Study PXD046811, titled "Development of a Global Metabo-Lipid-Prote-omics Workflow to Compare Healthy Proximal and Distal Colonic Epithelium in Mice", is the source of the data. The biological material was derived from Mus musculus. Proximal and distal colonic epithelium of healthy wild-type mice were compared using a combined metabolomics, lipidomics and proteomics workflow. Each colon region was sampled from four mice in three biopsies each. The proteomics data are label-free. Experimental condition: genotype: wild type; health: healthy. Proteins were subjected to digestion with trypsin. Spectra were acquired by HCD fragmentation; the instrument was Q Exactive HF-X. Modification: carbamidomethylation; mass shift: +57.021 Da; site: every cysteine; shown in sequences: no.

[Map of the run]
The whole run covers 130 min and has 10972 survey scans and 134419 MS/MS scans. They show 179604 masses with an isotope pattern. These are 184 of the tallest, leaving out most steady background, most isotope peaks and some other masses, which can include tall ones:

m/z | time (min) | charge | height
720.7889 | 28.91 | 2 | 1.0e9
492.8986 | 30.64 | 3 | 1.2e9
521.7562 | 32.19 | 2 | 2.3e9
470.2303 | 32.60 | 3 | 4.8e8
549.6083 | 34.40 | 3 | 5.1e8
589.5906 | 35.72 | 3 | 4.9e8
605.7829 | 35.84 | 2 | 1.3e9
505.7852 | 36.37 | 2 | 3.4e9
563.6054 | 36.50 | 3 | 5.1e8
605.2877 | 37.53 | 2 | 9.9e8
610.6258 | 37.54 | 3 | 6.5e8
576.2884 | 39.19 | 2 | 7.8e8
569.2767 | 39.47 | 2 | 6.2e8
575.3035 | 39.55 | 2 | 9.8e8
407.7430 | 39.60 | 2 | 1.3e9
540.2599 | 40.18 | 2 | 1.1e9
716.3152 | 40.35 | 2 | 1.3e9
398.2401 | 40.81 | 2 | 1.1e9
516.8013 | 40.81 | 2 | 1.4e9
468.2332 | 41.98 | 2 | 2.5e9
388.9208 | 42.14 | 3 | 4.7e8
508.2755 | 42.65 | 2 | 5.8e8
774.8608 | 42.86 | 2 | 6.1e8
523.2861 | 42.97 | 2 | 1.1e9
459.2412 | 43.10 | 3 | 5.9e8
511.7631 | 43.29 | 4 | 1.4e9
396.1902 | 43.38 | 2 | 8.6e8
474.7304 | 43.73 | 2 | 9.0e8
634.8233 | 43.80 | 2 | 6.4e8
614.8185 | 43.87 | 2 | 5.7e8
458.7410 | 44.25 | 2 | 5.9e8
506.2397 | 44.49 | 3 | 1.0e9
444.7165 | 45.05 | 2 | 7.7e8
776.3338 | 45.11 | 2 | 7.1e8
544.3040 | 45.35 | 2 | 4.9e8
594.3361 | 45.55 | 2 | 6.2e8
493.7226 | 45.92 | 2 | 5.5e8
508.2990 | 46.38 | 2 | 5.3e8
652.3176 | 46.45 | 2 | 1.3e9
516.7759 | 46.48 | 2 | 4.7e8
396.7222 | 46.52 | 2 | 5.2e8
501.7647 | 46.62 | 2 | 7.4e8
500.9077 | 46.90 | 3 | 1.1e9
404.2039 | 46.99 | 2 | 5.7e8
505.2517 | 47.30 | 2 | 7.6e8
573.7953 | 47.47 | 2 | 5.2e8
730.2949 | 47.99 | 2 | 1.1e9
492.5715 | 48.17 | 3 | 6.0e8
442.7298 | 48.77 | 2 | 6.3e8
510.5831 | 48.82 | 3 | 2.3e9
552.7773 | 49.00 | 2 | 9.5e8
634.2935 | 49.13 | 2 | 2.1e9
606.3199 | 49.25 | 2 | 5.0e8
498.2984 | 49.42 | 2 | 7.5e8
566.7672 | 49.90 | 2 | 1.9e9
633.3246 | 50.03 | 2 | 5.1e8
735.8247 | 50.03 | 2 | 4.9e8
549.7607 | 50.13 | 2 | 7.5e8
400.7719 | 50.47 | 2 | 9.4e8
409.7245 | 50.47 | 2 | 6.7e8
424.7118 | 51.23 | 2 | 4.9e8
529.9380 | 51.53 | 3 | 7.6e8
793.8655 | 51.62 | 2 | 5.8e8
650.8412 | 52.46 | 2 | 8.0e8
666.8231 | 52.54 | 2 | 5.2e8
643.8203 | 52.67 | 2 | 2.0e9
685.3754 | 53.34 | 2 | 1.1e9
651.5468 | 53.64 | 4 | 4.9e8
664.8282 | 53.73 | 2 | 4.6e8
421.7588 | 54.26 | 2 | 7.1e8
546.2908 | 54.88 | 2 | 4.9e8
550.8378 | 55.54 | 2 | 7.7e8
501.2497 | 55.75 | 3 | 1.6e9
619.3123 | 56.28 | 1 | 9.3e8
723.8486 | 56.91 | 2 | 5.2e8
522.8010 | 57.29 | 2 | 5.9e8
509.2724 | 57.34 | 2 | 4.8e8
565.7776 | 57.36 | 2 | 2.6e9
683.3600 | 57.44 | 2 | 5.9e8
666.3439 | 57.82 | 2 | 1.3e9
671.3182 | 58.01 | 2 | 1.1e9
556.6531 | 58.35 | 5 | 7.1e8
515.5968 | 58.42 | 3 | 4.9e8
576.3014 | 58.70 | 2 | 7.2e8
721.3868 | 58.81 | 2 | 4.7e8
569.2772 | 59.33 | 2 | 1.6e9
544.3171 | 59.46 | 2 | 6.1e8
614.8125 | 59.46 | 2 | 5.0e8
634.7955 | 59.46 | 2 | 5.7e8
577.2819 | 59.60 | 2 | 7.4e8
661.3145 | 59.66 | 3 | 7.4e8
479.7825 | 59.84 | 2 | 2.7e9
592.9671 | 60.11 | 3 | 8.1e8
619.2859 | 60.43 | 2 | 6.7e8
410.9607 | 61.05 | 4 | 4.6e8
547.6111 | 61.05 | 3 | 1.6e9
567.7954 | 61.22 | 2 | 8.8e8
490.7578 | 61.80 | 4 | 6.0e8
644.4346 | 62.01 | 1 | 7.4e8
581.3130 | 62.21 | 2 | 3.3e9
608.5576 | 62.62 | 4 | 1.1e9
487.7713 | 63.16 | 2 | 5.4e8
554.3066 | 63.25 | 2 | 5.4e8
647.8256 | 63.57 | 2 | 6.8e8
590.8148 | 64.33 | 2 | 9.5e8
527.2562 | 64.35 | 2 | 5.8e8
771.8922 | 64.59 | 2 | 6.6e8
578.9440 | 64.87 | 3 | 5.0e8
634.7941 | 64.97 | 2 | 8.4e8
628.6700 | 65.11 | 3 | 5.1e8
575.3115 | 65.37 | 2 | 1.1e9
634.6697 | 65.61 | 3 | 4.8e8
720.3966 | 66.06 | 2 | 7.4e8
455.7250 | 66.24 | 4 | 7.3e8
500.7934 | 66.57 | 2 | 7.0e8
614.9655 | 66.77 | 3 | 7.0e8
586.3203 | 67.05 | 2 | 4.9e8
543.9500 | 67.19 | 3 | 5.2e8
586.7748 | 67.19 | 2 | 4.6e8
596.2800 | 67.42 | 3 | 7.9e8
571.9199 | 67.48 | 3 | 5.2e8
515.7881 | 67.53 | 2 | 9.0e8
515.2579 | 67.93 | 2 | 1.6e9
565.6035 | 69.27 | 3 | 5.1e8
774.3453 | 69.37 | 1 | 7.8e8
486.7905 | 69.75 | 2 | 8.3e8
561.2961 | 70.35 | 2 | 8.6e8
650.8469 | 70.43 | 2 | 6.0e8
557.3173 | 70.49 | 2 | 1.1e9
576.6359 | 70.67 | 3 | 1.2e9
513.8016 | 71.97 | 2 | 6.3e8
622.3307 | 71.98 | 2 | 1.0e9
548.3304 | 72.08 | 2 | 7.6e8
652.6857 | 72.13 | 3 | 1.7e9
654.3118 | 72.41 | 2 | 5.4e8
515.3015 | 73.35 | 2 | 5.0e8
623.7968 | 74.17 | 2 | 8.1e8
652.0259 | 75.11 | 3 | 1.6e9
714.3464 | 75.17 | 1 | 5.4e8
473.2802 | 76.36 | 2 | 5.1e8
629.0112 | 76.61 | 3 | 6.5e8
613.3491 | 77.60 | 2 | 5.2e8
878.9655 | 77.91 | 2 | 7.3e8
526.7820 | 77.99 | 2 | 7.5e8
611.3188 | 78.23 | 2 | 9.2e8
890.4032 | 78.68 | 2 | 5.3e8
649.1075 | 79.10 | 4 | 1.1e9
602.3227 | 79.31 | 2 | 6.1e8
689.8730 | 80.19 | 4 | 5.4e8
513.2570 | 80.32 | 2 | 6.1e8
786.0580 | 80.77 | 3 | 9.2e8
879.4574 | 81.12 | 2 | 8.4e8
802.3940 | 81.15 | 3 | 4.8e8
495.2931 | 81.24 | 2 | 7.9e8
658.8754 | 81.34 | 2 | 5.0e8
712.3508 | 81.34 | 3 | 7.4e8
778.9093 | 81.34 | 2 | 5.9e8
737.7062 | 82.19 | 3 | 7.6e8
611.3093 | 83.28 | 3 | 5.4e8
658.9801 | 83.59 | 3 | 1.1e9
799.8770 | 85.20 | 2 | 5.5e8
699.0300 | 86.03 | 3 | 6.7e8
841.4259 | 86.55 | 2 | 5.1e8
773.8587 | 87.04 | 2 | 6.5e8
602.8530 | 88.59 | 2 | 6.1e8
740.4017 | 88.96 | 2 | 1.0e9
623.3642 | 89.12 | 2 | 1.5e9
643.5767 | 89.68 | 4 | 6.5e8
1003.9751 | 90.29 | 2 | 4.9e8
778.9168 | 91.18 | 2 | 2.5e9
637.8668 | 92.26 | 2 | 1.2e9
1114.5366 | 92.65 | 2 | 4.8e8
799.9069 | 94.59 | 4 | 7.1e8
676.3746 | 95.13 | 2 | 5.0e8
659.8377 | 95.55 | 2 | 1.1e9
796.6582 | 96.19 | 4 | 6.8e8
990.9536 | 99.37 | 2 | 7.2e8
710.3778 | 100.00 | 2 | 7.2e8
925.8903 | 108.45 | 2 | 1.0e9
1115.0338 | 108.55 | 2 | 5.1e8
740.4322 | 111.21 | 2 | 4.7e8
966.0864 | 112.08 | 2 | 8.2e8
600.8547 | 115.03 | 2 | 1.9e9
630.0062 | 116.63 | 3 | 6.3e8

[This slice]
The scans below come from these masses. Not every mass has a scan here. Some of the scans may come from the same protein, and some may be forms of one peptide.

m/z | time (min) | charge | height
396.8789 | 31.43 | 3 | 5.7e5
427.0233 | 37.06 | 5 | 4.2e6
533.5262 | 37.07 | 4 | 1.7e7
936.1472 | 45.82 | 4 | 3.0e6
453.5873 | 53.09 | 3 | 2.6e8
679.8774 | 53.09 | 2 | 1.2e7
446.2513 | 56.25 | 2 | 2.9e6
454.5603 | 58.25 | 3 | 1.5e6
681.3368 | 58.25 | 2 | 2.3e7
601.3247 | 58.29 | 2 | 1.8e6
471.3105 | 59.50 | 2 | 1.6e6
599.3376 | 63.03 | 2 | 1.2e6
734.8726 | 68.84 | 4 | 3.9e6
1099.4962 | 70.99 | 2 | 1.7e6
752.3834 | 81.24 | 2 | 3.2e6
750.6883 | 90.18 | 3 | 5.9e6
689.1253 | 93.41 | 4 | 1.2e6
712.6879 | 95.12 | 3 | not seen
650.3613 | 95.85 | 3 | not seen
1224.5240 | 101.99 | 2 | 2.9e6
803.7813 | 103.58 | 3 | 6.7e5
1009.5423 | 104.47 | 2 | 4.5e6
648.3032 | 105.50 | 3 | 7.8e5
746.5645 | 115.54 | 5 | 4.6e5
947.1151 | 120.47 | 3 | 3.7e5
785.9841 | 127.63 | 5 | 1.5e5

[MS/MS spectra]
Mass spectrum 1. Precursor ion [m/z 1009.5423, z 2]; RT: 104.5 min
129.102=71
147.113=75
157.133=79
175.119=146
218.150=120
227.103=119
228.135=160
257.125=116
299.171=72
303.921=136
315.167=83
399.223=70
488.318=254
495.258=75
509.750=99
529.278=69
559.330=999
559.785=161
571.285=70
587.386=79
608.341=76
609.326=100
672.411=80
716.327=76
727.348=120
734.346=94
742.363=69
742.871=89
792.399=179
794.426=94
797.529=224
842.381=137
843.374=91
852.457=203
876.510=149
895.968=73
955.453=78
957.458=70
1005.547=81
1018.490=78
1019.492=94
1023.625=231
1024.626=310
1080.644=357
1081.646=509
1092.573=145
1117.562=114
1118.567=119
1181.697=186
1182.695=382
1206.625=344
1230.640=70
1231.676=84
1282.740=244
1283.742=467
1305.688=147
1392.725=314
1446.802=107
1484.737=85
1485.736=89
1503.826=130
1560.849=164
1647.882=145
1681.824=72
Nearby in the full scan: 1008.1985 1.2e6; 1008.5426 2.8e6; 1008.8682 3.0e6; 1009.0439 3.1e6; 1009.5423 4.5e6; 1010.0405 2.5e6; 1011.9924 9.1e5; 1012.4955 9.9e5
Ions assigned: y1 147.113, y2 218.150, y5 559.330, y6 672.411, y8 876.510, y9 1005.547, y10 1092.573, y11 1206.625, y12 1305.688, y13 1392.725, y16(2+) 852.457, y17(2+) 895.968, b2 228.135, b3 315.167, y1-18 129.102, b5-18 495.258, b6-18 608.341, b6-17 609.326, internal-SPTL 399.223
Ranking:
1. LNSPTLSVNSEGFIPMLAK | probable

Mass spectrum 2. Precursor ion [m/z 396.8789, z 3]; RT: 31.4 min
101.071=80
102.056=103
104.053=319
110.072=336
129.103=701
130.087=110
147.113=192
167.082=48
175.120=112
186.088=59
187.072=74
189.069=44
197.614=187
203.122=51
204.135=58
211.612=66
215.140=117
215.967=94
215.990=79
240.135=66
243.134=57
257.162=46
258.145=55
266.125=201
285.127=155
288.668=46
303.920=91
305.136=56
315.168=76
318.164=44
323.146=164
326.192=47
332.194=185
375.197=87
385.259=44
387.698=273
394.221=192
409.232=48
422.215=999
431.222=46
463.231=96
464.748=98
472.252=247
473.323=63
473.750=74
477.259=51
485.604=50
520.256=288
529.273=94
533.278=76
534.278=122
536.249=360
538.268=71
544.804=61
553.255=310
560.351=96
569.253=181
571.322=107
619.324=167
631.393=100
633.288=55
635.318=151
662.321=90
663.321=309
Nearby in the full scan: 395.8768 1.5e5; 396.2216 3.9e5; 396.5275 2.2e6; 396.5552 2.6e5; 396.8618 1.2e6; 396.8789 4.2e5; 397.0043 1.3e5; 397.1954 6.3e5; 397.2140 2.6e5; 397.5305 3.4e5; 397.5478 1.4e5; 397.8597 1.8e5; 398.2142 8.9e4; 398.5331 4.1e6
Ions assigned: y1 147.113, y4 473.323, y5 560.351, y6 631.393, y8(2+) 409.232, y9(2+) 473.750, y10(2+) 538.268, b2 243.134, y1-18 129.103, y1-17 130.087, y9-18(2+) 464.748, y10-18(2+) 529.273, a2 215.140, E immonium 102.056
Ranking:
1. LEEGEASGLRK | probable

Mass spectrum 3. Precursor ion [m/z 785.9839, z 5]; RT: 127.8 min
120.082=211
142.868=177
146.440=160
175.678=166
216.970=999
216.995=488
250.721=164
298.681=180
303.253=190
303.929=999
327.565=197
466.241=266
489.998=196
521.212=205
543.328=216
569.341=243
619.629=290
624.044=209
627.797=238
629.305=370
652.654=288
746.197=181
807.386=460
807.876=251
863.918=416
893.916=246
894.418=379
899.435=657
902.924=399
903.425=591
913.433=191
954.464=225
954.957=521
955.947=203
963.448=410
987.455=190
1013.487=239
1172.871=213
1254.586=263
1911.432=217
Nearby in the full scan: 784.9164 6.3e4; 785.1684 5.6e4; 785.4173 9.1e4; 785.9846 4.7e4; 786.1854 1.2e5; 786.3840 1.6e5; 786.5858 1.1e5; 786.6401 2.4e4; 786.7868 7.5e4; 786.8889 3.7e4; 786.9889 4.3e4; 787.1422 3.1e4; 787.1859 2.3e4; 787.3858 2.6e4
Ions assigned: y3 466.241, y9 1254.586, y9(2+) 627.797, y13(2+) 863.918, y14(2+) 899.435, b16(2+) 902.924, y15-18(2+) 954.464, y15-17(2+) 954.957, b16-18(2+) 893.916, b16-17(2+) 894.418, F immonium 120.082, b16(2+) 13C 903.425
Ranking:
1. LGSDEKEIMKELMENGPVQALMEVHEDFFLYQR | uncertain

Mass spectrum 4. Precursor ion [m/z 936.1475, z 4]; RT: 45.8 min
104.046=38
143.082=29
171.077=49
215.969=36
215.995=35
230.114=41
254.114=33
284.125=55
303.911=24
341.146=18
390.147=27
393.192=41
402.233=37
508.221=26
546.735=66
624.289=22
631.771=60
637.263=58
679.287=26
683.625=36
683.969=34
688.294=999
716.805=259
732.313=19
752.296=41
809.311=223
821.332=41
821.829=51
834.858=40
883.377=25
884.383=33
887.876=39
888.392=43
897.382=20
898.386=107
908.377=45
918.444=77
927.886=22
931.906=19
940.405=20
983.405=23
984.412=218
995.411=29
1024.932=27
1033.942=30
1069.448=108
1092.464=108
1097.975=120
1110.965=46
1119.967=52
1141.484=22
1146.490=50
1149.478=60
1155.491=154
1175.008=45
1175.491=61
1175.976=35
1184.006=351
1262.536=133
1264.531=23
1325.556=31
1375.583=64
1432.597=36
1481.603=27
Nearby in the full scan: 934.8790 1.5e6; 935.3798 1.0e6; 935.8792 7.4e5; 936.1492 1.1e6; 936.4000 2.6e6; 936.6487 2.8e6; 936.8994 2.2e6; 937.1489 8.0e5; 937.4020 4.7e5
Ions assigned: y3 393.192, y4 508.221, y5 637.263, y6 752.296, y7 809.311, y8 908.377, y9 995.411, y10 1092.464, y10(2+) 546.735, y11 1149.478, y12 1262.536, y12(2+) 631.771, y13 1375.583, y13(2+) 688.294, y14 1432.597, y14(2+) 716.805, y18(2+) 887.876, b9 883.377, b10 940.405, b11 1069.448, b17(2+) 834.858, b20(2+) 984.412, b23(2+) 1119.967, b24(2+) 1155.491, b25(2+) 1184.006, b28(2+) 1325.556, y13-18(2+) 679.287, b23-18(2+) 1110.965, b24-18(2+) 1146.490, b25-18(2+) 1175.008, b25-17(2+) 1175.491, internal-P[Oxidation]G-28 143.082, internal-P[Oxidation]G 171.077, internal-GTA 230.114, internal-GP[Oxidation]P[Oxidation] 284.125, internal-GP[Oxidation]P[Oxidation]G 341.146
Ranking:
1. GDP[Oxidation]GFQGAHGEP[Oxidation]GSRGEP[Oxidation]GEP[Oxidation]GTAGP[Oxidation]P[Oxidation]GPSVGDEDSMR | outside chance

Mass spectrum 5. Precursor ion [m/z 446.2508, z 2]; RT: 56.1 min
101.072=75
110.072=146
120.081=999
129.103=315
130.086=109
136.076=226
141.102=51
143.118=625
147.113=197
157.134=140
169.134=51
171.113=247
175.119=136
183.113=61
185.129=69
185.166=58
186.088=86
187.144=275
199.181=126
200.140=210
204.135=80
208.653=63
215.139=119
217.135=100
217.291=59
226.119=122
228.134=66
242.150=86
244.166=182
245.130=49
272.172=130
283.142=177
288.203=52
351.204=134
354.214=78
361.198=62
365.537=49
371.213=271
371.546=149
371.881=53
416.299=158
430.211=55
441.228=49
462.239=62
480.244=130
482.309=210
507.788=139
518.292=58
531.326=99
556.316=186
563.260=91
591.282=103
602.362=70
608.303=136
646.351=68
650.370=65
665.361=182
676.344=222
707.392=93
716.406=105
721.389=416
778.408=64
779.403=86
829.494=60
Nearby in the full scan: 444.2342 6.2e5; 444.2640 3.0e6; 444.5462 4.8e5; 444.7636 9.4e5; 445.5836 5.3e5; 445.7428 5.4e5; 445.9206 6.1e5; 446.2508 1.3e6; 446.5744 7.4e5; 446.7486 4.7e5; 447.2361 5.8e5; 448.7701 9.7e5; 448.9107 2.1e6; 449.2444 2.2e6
Ions assigned: y1 147.113, y2 204.135, y3 351.204, y4 480.244, y5 608.303, y6 721.389, y6(2+) 361.198, b2 171.113, y1-18 129.103, y1-17 130.086, y4-18 462.239, y5-17 591.282, a2 143.118, Q immonium 101.072, F immonium 120.081
Ranking:
1. AVLQEFGK | secure

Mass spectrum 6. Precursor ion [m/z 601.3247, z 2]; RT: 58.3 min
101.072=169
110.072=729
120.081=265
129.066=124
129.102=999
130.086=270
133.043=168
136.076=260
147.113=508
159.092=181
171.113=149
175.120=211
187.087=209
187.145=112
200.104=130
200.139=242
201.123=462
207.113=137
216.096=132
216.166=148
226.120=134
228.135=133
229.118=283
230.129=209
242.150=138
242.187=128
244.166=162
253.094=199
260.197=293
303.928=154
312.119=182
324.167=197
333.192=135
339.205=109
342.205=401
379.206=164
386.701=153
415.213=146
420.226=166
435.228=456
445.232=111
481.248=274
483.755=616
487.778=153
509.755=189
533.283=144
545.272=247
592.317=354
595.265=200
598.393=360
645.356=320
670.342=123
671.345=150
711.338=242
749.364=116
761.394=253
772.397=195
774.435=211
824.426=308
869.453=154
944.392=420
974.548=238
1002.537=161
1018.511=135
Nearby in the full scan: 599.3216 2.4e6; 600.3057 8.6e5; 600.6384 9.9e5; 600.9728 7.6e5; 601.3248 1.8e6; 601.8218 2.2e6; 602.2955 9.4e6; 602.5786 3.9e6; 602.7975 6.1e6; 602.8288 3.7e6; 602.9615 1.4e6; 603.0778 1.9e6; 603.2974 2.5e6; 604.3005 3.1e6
Ions assigned: y1 147.113, y2 333.192, y3 420.226, y6 761.394, y9 1002.537, b2 200.104, b9 869.453, y1-18 129.102, y1-17 130.086, a1 101.072, p-18(2+) 592.317, W immonium 159.092
Ranking:
1. QAAGIQNVSWK | probable

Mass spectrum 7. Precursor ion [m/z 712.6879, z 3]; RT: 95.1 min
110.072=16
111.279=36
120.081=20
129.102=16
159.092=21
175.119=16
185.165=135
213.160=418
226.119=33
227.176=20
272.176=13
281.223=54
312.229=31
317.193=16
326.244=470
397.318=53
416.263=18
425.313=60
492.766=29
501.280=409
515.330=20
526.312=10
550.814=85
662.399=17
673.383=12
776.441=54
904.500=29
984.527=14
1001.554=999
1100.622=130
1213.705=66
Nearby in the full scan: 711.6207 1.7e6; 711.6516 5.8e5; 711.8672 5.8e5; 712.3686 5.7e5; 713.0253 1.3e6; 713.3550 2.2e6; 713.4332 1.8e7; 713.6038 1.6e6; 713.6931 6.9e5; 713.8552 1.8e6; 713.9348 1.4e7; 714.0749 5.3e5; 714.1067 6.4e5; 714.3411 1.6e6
Ions assigned: y1-18 129.102, a2 272.176, F immonium 120.081, W immonium 159.092
Ranking:
1. WLDGFRKWYYNAAGFNK | uncertain

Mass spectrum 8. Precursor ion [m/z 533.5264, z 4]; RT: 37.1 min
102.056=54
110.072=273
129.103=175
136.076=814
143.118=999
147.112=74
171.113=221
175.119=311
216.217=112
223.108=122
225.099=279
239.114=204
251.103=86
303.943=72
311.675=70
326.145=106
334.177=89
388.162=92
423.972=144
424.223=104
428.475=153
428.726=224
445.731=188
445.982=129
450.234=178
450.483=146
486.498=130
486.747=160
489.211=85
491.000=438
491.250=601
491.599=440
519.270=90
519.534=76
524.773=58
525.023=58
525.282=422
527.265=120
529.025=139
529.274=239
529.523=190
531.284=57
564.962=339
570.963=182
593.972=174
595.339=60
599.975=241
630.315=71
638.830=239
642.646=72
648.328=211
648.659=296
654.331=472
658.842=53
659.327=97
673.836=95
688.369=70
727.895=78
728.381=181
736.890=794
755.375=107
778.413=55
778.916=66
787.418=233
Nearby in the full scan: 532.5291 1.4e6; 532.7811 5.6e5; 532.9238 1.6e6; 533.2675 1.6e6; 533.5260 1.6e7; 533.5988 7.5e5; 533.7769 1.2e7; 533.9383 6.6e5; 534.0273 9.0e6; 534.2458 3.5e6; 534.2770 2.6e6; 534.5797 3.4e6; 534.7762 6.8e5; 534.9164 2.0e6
Ions assigned: y1 175.119, y4(2+) 311.675, y8(2+) 531.284, y10(2+) 638.830, y11(2+) 688.369, y12(2+) 736.890, y12(3+) 491.599, y13(2+) 787.418, y13(3+) 525.282, y14(3+) 570.963, y15(3+) 599.975, y15(4+) 450.234, y16(3+) 654.331, y16(4+) 491.000, y17(4+) 519.270, b2 171.113, b3 334.177, b14(2+) 755.375, y10-17(2+) 630.315, y12-18(2+) 727.895, y12-17(2+) 728.381, y13-18(2+) 778.413, a2 143.118, p-18(4+) 529.025, p-17(4+) 529.274, internal-YS-28 223.108, internal-SH 225.099, internal-HT 239.114, internal-YS 251.103, internal-SHT 326.145, internal-YSH 388.162, internal-YSHT 489.211, E immonium 102.056, H immonium 110.072, Y immonium 136.076, y15(4+) 13C 450.483, y16(4+) 13C 491.250, p-17(4+) 13C 529.523, y13-18(2+) 13C 778.916
Ranking:
1. GIYSHTPVSQGRPEQYRR | secure

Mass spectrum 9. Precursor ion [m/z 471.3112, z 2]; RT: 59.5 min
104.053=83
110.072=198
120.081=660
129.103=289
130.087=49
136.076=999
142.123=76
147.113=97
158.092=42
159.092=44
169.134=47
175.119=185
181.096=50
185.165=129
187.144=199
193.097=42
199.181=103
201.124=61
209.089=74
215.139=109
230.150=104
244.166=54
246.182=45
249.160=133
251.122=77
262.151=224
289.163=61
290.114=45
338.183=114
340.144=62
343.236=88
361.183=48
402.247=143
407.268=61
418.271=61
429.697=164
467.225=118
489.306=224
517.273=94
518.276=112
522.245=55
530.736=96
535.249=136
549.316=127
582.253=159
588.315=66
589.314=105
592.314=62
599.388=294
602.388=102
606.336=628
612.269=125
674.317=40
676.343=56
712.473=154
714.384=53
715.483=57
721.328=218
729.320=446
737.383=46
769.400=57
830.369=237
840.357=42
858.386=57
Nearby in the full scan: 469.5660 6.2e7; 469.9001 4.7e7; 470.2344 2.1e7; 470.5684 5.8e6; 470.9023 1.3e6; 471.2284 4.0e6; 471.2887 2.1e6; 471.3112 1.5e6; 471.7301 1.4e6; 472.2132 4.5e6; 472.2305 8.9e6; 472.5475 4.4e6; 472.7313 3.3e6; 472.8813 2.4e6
Ions assigned: y1 175.119, y5 599.388, y6 712.473, b2 230.150, b3 343.236, y1-17 158.092
Ranking:
1. TKLPLTLR | probable

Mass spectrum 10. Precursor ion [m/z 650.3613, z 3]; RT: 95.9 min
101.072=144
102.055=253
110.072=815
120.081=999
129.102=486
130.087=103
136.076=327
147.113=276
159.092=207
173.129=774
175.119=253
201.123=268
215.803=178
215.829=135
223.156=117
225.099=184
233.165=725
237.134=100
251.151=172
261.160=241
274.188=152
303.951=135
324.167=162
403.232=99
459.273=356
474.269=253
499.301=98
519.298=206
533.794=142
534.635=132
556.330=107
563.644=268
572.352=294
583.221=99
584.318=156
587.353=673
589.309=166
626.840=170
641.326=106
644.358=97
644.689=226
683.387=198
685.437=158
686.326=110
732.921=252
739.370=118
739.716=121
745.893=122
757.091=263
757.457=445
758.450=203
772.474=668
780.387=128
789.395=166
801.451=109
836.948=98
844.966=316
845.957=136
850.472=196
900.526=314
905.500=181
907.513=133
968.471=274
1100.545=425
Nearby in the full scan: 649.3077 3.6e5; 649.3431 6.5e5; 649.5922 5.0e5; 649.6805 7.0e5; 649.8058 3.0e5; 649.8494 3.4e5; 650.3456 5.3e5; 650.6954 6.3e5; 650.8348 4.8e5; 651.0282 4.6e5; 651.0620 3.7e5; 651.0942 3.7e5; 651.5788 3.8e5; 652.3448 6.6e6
Ions assigned: y1 175.119, y4 459.273, y5 572.352, y6 685.437, y7 772.474, y8 900.526, y9(2+) 519.298, y11(2+) 626.840, y12(2+) 683.387, y13(2+) 732.921, y14(2+) 801.451, y14(3+) 534.635, y15(2+) 844.966, y15(3+) 563.644, b2 261.160, b5 584.318, b10(2+) 589.309, a2 233.165, a5 556.330, p-18(3+) 644.358, p-17(3+) 644.689, internal-LS-28 173.129, internal-LS 201.123, internal-SH 225.099, internal-HV 237.134, internal-SHV 324.167, Q immonium 101.072, H immonium 110.072, F immonium 120.081
Ranking:
1. FLSHVISQHQSLLGNIR | secure

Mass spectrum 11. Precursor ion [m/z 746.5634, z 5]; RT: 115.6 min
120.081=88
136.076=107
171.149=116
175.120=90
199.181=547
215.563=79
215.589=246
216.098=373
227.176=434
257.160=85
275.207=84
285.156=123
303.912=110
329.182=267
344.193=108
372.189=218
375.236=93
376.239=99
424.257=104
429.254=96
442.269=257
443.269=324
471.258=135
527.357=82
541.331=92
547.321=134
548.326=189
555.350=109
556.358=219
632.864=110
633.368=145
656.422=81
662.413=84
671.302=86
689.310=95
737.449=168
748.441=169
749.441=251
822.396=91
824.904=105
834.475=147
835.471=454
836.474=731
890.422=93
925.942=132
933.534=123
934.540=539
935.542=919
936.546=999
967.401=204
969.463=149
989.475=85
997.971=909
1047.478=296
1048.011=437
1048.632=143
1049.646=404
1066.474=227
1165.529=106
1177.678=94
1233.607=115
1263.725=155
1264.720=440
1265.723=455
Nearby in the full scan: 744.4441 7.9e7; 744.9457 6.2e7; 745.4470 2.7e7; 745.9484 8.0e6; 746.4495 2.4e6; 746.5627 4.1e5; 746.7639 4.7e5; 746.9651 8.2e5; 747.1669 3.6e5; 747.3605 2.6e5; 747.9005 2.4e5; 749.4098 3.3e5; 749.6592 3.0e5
Ions assigned: y2 275.207, y10 1233.607, y14(2+) 824.904, y15(2+) 890.422, y16(2+) 925.942, y17(2+) 969.463, y18(2+) 997.971, y24(3+) 822.396, b3 216.098, b8 689.310, b10 967.401, b11 1066.474, b12 1165.529, b8-18 671.302, internal-GGGL 285.156, F immonium 120.081, Y immonium 136.076
Ranking:
1. AGSSADTVYDVVVSGGGLVGSAMACALGHDIHFHDKK | probable

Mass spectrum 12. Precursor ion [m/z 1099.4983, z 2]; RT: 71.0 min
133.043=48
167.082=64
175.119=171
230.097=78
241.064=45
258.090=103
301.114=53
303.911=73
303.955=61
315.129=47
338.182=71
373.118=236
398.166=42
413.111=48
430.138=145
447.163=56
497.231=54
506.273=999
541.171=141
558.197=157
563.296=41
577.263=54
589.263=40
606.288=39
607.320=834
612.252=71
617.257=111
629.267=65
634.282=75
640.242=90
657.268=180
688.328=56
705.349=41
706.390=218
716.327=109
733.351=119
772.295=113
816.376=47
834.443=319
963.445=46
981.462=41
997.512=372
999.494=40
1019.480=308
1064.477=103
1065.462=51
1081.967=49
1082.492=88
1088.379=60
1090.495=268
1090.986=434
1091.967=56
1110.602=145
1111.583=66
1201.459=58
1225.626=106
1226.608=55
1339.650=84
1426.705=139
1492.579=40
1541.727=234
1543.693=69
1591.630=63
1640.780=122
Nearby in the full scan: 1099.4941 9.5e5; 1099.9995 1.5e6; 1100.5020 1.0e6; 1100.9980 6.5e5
Ions assigned: y1 175.119, y2 338.182, y4 506.273, y5 607.320, y6 706.390, y7 834.443, y8 997.512, y9 1110.602, y10 1225.626, y11 1339.650, y12 1426.705, y13 1541.727, y14 1640.780, y18(2+) 1019.480, b2 258.090, b3 373.118, b4 430.138, b5 558.197, b6 657.268, b7 772.295, y12-17(2+) 705.349, b4-17 413.111, b5-17 541.171, b6-17 640.242, a1 133.043, a2 230.097, a6 629.267, p-18(2+) 1090.495, p-17(2+) 1090.986, internal-N[Deamidated]GQ 301.114, internal-PN[Deamidated]GQ 398.166
Ranking:
1. CPN[Deamidated]GQVDSNDIYQVTPAYR | secure

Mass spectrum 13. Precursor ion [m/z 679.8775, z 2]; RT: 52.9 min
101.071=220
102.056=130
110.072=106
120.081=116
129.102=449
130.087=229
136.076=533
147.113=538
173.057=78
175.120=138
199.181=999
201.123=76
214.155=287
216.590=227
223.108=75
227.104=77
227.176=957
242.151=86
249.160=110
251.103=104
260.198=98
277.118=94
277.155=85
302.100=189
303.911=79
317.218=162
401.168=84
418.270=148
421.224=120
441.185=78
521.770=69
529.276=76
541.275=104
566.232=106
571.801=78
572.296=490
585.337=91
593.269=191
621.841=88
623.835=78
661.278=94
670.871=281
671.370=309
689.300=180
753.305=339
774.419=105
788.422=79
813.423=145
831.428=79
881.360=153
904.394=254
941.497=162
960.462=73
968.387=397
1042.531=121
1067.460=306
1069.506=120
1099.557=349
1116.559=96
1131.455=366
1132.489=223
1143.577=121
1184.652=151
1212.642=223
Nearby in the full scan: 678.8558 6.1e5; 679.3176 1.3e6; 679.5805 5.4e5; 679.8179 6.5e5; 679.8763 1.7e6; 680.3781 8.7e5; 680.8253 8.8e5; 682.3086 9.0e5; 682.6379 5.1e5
Ions assigned: y1 147.113, y2 260.198, y3 317.218, y4 418.270, y7 774.419, b2 201.123, b5 585.337, b7 813.423, b8 941.497, b9 1042.531, b9(2+) 521.770, b10 1099.557, b11 1212.642, y1-18 129.102, y1-17 130.087, b10-18(2+) 541.275, a11 1184.652, p-18(2+) 670.871, p-17(2+) 671.370, Q immonium 101.071, E immonium 102.056
Ranking:
1. ISVREPMQTGIK | secure
Likely co-fragmented peptide: ILYSQCGDVM[Oxidation]R [z=2] - y1 175.120, b2 227.176, y3 421.224, y5 593.269, y6 753.305, y7 881.360, y9 1131.455

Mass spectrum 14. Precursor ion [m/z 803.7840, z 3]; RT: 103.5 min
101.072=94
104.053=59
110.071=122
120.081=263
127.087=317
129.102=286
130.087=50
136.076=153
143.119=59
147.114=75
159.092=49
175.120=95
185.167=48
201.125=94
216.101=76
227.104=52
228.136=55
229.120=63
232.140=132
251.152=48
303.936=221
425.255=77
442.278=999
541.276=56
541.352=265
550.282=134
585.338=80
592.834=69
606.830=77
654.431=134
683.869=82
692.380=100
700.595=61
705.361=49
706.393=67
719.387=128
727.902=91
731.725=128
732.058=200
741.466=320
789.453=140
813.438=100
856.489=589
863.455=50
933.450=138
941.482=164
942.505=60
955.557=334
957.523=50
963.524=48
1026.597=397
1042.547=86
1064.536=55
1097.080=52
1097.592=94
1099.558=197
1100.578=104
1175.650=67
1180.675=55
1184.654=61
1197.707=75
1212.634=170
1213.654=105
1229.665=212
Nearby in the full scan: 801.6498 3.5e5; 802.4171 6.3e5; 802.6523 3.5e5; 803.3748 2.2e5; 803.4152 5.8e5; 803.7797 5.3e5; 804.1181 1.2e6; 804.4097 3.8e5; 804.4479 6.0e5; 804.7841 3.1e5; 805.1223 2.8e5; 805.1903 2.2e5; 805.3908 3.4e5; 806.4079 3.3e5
Ions assigned: no assignments
Ranking: unassigned

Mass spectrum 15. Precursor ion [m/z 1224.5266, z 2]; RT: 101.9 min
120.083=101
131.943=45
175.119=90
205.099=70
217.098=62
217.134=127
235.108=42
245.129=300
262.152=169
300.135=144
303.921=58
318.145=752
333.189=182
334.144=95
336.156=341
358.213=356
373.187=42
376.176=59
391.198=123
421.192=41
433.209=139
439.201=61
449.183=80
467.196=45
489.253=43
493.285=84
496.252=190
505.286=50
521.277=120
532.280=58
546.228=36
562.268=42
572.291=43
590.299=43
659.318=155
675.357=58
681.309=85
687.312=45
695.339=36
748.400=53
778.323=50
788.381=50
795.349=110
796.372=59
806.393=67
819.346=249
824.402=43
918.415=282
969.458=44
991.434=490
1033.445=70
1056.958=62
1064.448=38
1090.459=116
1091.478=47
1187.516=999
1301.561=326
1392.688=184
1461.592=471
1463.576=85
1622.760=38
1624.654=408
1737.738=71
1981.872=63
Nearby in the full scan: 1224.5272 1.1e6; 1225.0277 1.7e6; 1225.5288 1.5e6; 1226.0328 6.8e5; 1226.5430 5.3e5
Ions assigned: y1 175.119, y2 262.152, y3 333.189, y4 496.252, y5 659.318, y6 819.346, y7 918.415, y8 1033.445, y9 1090.459, y10 1187.516, y11 1301.561, y12 1461.592, y13 1624.654, y14 1737.738, y16 1981.872, y16(2+) 991.434, y17(2+) 1056.958, b2 235.108, b3 336.156, b4 467.196, b7 824.402, b2-18 217.098, b3-18 318.145, b4-18 449.183, b7-18 806.393, b8-18 969.458, a4 439.201, internal-PF-28 217.134, internal-PF 245.129, internal-PFL 358.213, internal-MPFL 489.253, internal-PFLY 521.277, internal-PFLYC 681.309, internal-PFLYCN 795.349, F immonium 120.083
Ranking:
1. FSTMPFLYCNPGDVCYYASR | secure
Likely co-fragmented peptide: GFEVVYMTEPIDEYCVQQLK [z=2] - b2 205.099, b4 433.209, b5 532.280, b6 695.339, y11 1392.688

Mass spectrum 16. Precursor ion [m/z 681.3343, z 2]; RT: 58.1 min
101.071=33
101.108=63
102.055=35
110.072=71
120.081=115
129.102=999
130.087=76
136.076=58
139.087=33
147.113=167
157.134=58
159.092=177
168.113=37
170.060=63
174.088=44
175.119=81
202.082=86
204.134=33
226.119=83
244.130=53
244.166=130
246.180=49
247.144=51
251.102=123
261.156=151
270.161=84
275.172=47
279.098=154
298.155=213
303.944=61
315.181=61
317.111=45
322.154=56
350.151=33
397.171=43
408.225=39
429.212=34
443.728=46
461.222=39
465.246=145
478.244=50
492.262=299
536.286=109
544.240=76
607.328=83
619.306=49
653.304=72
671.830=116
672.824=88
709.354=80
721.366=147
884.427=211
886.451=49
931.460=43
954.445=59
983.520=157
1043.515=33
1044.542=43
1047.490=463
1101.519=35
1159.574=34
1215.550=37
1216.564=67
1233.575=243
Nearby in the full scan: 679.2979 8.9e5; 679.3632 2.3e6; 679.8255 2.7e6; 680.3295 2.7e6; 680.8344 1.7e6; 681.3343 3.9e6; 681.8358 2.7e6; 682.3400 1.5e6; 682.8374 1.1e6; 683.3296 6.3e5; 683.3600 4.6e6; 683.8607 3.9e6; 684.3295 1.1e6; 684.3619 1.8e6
Ions assigned: y1 147.113, y2 261.156, y3 408.225, y4 465.246, y5 536.286, y6 607.328, y7 721.366, y8 884.427, y9 1047.490, y10 1233.575, b2 315.181, b3 478.244, b8 954.445, b9 1101.519, b10 1215.550, y1-18 129.102, y1-17 130.087, y2-17 244.130, b2-17 298.155, b3-17 461.222, a1 101.108, p-17(2+) 672.824, internal-WY-28 322.154, internal-WY 350.151, F immonium 120.081, Y immonium 136.076, W immonium 159.092
Ranking:
1. KWYYNAAGFNK | secure

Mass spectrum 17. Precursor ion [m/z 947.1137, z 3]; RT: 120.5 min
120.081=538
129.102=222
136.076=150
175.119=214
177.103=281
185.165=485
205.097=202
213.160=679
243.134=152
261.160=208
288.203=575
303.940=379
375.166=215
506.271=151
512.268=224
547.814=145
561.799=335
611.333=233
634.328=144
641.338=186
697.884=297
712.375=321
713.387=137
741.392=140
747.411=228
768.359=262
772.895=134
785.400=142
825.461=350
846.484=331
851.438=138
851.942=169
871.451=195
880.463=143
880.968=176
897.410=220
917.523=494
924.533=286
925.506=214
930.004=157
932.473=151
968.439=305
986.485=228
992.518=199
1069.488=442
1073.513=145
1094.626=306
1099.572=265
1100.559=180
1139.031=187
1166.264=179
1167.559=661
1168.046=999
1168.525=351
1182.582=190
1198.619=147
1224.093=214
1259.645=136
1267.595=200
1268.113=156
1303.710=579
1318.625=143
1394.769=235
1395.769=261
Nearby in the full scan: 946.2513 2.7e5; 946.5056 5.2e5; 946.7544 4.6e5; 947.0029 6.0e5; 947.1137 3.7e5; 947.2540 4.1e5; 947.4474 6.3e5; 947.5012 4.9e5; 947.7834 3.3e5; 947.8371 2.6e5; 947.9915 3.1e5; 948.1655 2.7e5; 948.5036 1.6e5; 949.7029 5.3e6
Ions assigned: y6 785.400, y7 932.473, y10 1259.645, y17(2+) 1073.513, y18(2+) 1139.031, y19(2+) 1167.559, y20(2+) 1224.093, y21(2+) 1267.595, b2 205.097, b5 506.271, y1-18 129.102, y6-17 768.359, y14-17(2+) 871.451, b4-18 375.166, a2 177.103, F immonium 120.081
Ranking:
1. GFTSLGMEEERIETAQQFFSWFAK | probable
Likely co-fragmented peptide: RSGVAYIVAPSGSTADKVVIEACDELGIVLAHTDLR [z=4] - y1 175.119, y2 288.203, b6 634.328, y5 641.338, y6 712.375, y7 825.461, b8 846.484, b9 917.523, y8 924.533

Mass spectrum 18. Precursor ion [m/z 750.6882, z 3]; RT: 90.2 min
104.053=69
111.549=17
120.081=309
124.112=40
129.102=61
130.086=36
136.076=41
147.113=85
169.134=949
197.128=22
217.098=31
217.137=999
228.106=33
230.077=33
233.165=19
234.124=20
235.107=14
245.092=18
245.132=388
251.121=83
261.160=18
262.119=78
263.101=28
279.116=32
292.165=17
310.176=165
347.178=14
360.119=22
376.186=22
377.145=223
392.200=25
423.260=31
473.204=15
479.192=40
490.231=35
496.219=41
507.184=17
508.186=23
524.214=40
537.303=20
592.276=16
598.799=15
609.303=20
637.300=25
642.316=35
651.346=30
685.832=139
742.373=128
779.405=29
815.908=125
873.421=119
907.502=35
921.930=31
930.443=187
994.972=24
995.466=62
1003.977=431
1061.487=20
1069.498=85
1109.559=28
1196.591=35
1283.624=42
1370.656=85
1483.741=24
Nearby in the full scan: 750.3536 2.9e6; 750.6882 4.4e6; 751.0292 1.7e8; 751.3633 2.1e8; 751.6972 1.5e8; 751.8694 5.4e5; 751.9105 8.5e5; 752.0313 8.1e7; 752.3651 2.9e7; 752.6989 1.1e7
Ions assigned: no assignments
Ranking: unassigned

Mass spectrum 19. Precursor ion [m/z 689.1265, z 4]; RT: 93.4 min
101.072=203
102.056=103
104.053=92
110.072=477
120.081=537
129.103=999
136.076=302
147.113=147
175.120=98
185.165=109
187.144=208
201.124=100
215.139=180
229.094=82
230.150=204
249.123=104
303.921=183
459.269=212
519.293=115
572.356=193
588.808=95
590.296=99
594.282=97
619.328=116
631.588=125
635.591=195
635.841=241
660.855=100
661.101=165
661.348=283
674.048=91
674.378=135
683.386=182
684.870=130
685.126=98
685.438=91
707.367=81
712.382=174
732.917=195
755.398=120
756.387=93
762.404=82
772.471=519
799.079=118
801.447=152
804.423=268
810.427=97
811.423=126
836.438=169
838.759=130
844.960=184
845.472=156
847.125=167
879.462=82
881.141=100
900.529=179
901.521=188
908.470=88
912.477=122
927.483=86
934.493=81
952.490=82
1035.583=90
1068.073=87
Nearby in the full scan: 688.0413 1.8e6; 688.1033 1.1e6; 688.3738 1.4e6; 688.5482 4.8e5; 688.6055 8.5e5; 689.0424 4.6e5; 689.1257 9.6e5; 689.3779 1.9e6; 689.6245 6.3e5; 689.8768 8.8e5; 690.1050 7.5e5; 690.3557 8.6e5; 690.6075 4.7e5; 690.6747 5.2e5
Against scan 10, the neutral mass is about 804.41 Da heavier. Shared peaks include scan 10's y6, y7, y8, y9(2+), y12(2+), y13(2+), y14(2+) and y15(2+).
Ions assigned: y1 175.120, y4 459.269, y5 572.356, y6 685.438, y7 772.471, y8 900.529, y9(2+) 519.293, y12(2+) 683.386, y13(2+) 732.917, y14(2+) 801.447, y15(2+) 844.960, y16(2+) 901.521, y18(3+) 674.048, y19(2+) 1068.073, y19(3+) 712.382, y20(3+) 755.398, y21(3+) 804.423, y22(3+) 847.125, y22(4+) 635.591, y23(4+) 660.855, b2 215.139, b8 952.490, b16(2+) 927.483, b17(3+) 661.348, y12-18(2+) 674.378, y15-17(2+) 836.438, a2 187.144, p-17(4+) 684.870, internal-LS 201.124, internal-TK 230.150, Q immonium 101.072, E immonium 102.056, H immonium 110.072, F immonium 120.081, y22(4+) 13C 635.841, y23(4+) 13C 661.101, p-17(4+) 13C 685.126
Ranking:
1. ITKFEN[Deamidated]AFLSHVISQHQSLLGNIR | favoured
2. ITKFENAFLSHVISQHQSLLGNIR selected as M+1 | outside chance
The extra dalton could be deamidation or an isotope peak.

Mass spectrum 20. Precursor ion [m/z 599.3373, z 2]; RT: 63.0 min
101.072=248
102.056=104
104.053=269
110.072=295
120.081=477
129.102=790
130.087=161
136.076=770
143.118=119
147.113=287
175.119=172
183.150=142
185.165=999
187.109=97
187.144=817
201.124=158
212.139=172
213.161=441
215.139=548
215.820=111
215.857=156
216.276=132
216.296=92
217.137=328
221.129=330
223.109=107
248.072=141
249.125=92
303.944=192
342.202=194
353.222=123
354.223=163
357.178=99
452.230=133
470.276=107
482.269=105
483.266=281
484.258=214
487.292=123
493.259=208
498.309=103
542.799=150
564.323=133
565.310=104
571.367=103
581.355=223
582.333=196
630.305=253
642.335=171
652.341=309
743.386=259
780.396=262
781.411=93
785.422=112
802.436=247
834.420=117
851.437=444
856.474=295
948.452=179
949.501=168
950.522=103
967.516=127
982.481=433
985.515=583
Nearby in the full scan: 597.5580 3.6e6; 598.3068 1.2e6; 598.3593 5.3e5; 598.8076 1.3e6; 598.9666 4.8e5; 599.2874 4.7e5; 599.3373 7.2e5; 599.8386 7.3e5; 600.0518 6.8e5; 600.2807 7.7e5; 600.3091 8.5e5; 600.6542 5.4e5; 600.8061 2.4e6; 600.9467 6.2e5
Ions assigned: y1 147.113, y4 470.276, y5 630.305, y6 743.386, y7 856.474, y8 985.515, y8(2+) 493.259, y9(2+) 542.799, b2 213.161, b3 342.202, y1-18 129.102, y1-17 130.087, y8-18 967.516, y8-18(2+) 484.258, a2 185.165, E immonium 102.056, H immonium 110.072
Ranking:
1. LVELLCHSVK | secure
Likely co-fragmented peptide: TLMAQSIYGGR [z=2] - y1 175.119, b2 215.139, y5 565.310, y6 652.341, y8 851.437, y9 982.481

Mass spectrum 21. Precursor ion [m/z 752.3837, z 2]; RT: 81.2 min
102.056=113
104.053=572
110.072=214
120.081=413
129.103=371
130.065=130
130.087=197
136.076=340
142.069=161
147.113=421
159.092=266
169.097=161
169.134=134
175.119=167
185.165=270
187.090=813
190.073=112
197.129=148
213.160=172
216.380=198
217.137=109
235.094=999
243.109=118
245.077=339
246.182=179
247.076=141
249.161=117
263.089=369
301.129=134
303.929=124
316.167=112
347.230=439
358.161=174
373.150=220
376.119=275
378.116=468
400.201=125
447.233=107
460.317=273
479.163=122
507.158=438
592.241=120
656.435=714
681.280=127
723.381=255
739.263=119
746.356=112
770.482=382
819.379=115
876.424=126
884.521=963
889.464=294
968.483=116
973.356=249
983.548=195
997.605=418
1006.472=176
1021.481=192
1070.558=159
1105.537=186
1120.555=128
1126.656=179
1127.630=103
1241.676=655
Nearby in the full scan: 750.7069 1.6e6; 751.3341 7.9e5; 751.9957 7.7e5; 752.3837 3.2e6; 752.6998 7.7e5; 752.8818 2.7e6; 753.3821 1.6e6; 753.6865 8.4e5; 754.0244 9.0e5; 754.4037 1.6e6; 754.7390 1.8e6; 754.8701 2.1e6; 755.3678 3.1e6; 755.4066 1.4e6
Ions assigned: y1 147.113, y2 246.182, y3 347.230, y4 460.317, y6 656.435, y7 770.482, y8 884.521, y9 997.605, y10 1126.656, y11 1241.676, b2 263.089, b3 378.116, b4 507.158, y1-18 129.103, y1-17 130.087, b2-18 245.077, a2 235.094, a4 479.163, internal-PV-28 169.134, internal-VL-28 185.165, internal-PV 197.129, internal-VL 213.160, internal-MD 247.076, internal-DEI 358.161, internal-MDE 376.119, E immonium 102.056, M immonium 104.053
Ranking:
1. MMDEINNPVLTVK | secure

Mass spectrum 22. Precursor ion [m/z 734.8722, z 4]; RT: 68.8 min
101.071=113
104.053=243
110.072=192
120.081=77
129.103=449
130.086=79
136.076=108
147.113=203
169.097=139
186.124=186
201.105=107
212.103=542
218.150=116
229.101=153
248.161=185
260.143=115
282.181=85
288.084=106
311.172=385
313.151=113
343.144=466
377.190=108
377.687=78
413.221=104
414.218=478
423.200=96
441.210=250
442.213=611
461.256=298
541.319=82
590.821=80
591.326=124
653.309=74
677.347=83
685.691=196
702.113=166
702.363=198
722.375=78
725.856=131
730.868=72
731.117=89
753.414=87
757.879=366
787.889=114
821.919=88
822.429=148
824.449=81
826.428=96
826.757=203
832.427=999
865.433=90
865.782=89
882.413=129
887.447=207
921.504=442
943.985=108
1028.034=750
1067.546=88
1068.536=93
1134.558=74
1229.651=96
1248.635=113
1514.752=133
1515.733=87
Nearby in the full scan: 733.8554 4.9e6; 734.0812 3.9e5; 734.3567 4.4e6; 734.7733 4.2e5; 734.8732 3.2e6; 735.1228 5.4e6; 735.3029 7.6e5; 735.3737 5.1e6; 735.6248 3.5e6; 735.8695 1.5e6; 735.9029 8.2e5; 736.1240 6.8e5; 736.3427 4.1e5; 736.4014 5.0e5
Ions assigned: y1 147.113, y2 248.161, y6 753.414, y7 824.449, y8 921.504, y8(2+) 461.256, y13 1514.752, y13(2+) 757.879, y14(2+) 821.919, y15(2+) 887.447, y16(2+) 943.985, y18(2+) 1028.034, y18(3+) 685.691, y22(3+) 832.427, y25(4+) 702.113, b2 229.101, b3 343.144, b4 442.213, b6 653.309, b8 882.413, y1-18 129.103, y1-17 130.086, a2 201.105, a4 414.218, internal-PA 169.097, internal-PN 212.103, internal-MK 260.143, internal-PAI 282.181, internal-PNV 311.172, internal-PNT 313.151, internal-PAIM 413.221, internal-PNTQ 441.210, internal-PAIMK 541.319, Q immonium 101.071, M immonium 104.053, H immonium 110.072, Y immonium 136.076, y25(4+) 13C 702.363
Ranking:
1. MPNVPNTQPAIMKPTEEHPAYTQITK | secure

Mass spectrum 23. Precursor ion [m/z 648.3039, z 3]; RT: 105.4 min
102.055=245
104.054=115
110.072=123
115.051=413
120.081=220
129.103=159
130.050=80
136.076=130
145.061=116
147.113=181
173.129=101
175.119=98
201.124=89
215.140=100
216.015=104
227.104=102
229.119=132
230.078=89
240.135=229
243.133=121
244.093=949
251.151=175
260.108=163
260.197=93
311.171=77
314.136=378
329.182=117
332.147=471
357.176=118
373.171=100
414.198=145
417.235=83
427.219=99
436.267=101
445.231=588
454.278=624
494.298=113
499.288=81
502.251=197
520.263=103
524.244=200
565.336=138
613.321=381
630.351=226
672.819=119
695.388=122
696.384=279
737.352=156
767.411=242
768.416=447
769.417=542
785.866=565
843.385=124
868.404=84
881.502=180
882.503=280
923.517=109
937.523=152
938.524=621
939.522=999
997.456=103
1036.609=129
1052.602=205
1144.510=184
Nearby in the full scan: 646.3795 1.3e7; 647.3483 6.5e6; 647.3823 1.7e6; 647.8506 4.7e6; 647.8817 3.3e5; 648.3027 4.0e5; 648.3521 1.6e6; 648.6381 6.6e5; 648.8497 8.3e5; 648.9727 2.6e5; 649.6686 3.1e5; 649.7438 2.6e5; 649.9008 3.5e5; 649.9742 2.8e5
Ions assigned: y1 175.119, y6 737.352, y7 868.404, y8 997.456, y9 1144.510, y11(2+) 672.819, y13(2+) 785.866, y14(2+) 843.385, b2 145.061, b4 373.171, b3-18 240.135, E immonium 102.055, M immonium 104.054, F immonium 120.081
Ranking:
1. GSLDPESIFEMMESSKR | secure
Likely co-fragmented peptide: GGELGLAMASFLK [z=2] - b2 115.051, y1 147.113, b3 244.093, y2 260.197, b4 357.176, b5 414.198, y4 494.298, y5 565.336, y7 767.411, y9 937.523

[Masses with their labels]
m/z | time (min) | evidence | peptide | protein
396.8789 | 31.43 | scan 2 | LEEGEASGLRK | Cog3
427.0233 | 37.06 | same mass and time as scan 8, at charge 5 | GIYSHTPVSQGRPEQYRR | Tinagl1
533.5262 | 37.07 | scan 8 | GIYSHTPVSQGRPEQYRR | Tinagl1
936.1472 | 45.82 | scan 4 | GDP[Oxidation]GFQGAHGEP[Oxidation]GSRGEP[Oxidation]GEP[Oxidation]GTAGP[Oxidation]P[Oxidation]GPSVGDEDSMR (only a guess) | Col4a2, if the peptide is right
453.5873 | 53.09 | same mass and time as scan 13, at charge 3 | ISVREPMQTGIK | Atp5f1a
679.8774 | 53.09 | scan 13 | ISVREPMQTGIK | Atp5f1a
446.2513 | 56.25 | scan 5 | AVLQEFGK | Dhrs7
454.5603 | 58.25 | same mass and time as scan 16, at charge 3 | KWYYNAAGFNK | Uqcrb
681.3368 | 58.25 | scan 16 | KWYYNAAGFNK | Uqcrb
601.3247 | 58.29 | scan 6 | QAAGIQNVSWK | Coq6
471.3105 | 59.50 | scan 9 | TKLPLTLR | Cog3
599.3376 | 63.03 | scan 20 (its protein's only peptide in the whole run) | LVELLCHSVK | Podxl (rests on one peptide)
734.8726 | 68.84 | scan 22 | MPNVPNTQPAIMKPTEEHPAYTQITK | Scamp1
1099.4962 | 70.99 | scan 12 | CPN[Deamidated]GQVDSNDIYQVTPAYR | Tinagl1
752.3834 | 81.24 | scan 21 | MMDEINNPVLTVK | Mtco2
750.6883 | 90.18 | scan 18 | unlabelled | -
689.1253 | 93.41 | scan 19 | ITKFEN[Deamidated]AFLSHVISQHQSLLGNIR (uncertain) | Atp5f1a, if the peptide is right
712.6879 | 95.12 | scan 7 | WLDGFRKWYYNAAGFNK (uncertain) | Uqcrb, if the peptide is right
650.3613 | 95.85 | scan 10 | FLSHVISQHQSLLGNIR | Atp5f1a
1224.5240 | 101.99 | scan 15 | FSTMPFLYCNPGDVCYYASR | Col4a2
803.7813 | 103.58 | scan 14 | unlabelled | -
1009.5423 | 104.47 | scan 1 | LNSPTLSVNSEGFIPMLAK | Cog3
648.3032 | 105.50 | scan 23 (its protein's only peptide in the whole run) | GSLDPESIFEMMESSKR | Exosc7 (rests on one peptide)
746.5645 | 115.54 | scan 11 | AGSSADTVYDVVVSGGGLVGSAMACALGHDIHFHDKK | Coq6
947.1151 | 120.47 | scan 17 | GFTSLGMEEERIETAQQFFSWFAK | Cog3
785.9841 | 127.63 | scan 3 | LGSDEKEIMKELMENGPVQALMEVHEDFFLYQR (uncertain) | Tinagl1, if the peptide is right

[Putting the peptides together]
- Scans 1, 2, 9 and 17: 4 peptides of Conserved oligomeric Golgi complex subunit 3 (Cog3, Q8CI04). These scans cover residues 83-106, 202-220, 512-522 and 751-758 of its 820 residues.
- Scans 6 and 11: 2 peptides of Ubiquinone biosynthesis monooxygenase COQ6, mitochondrial (Coq6, Q8R1S0). These scans cover residues 36-72 and 224-234 of its 476 residues.
- Scans 8 and 12: 2 peptides of Tubulointerstitial nephritis antigen-like (Tinagl1, Q99JR5). These scans cover residues 326-344 and 378-395 of its 466 residues. Scan 3 may belong here too.
- Scans 10 and 13: 2 peptides of ATP synthase F(1) complex subunit alpha, mitochondrial (Atp5f1a, Q03265). These scans cover residues 183-194 and 511-527 of its 553 residues. Scan 19 may belong here too.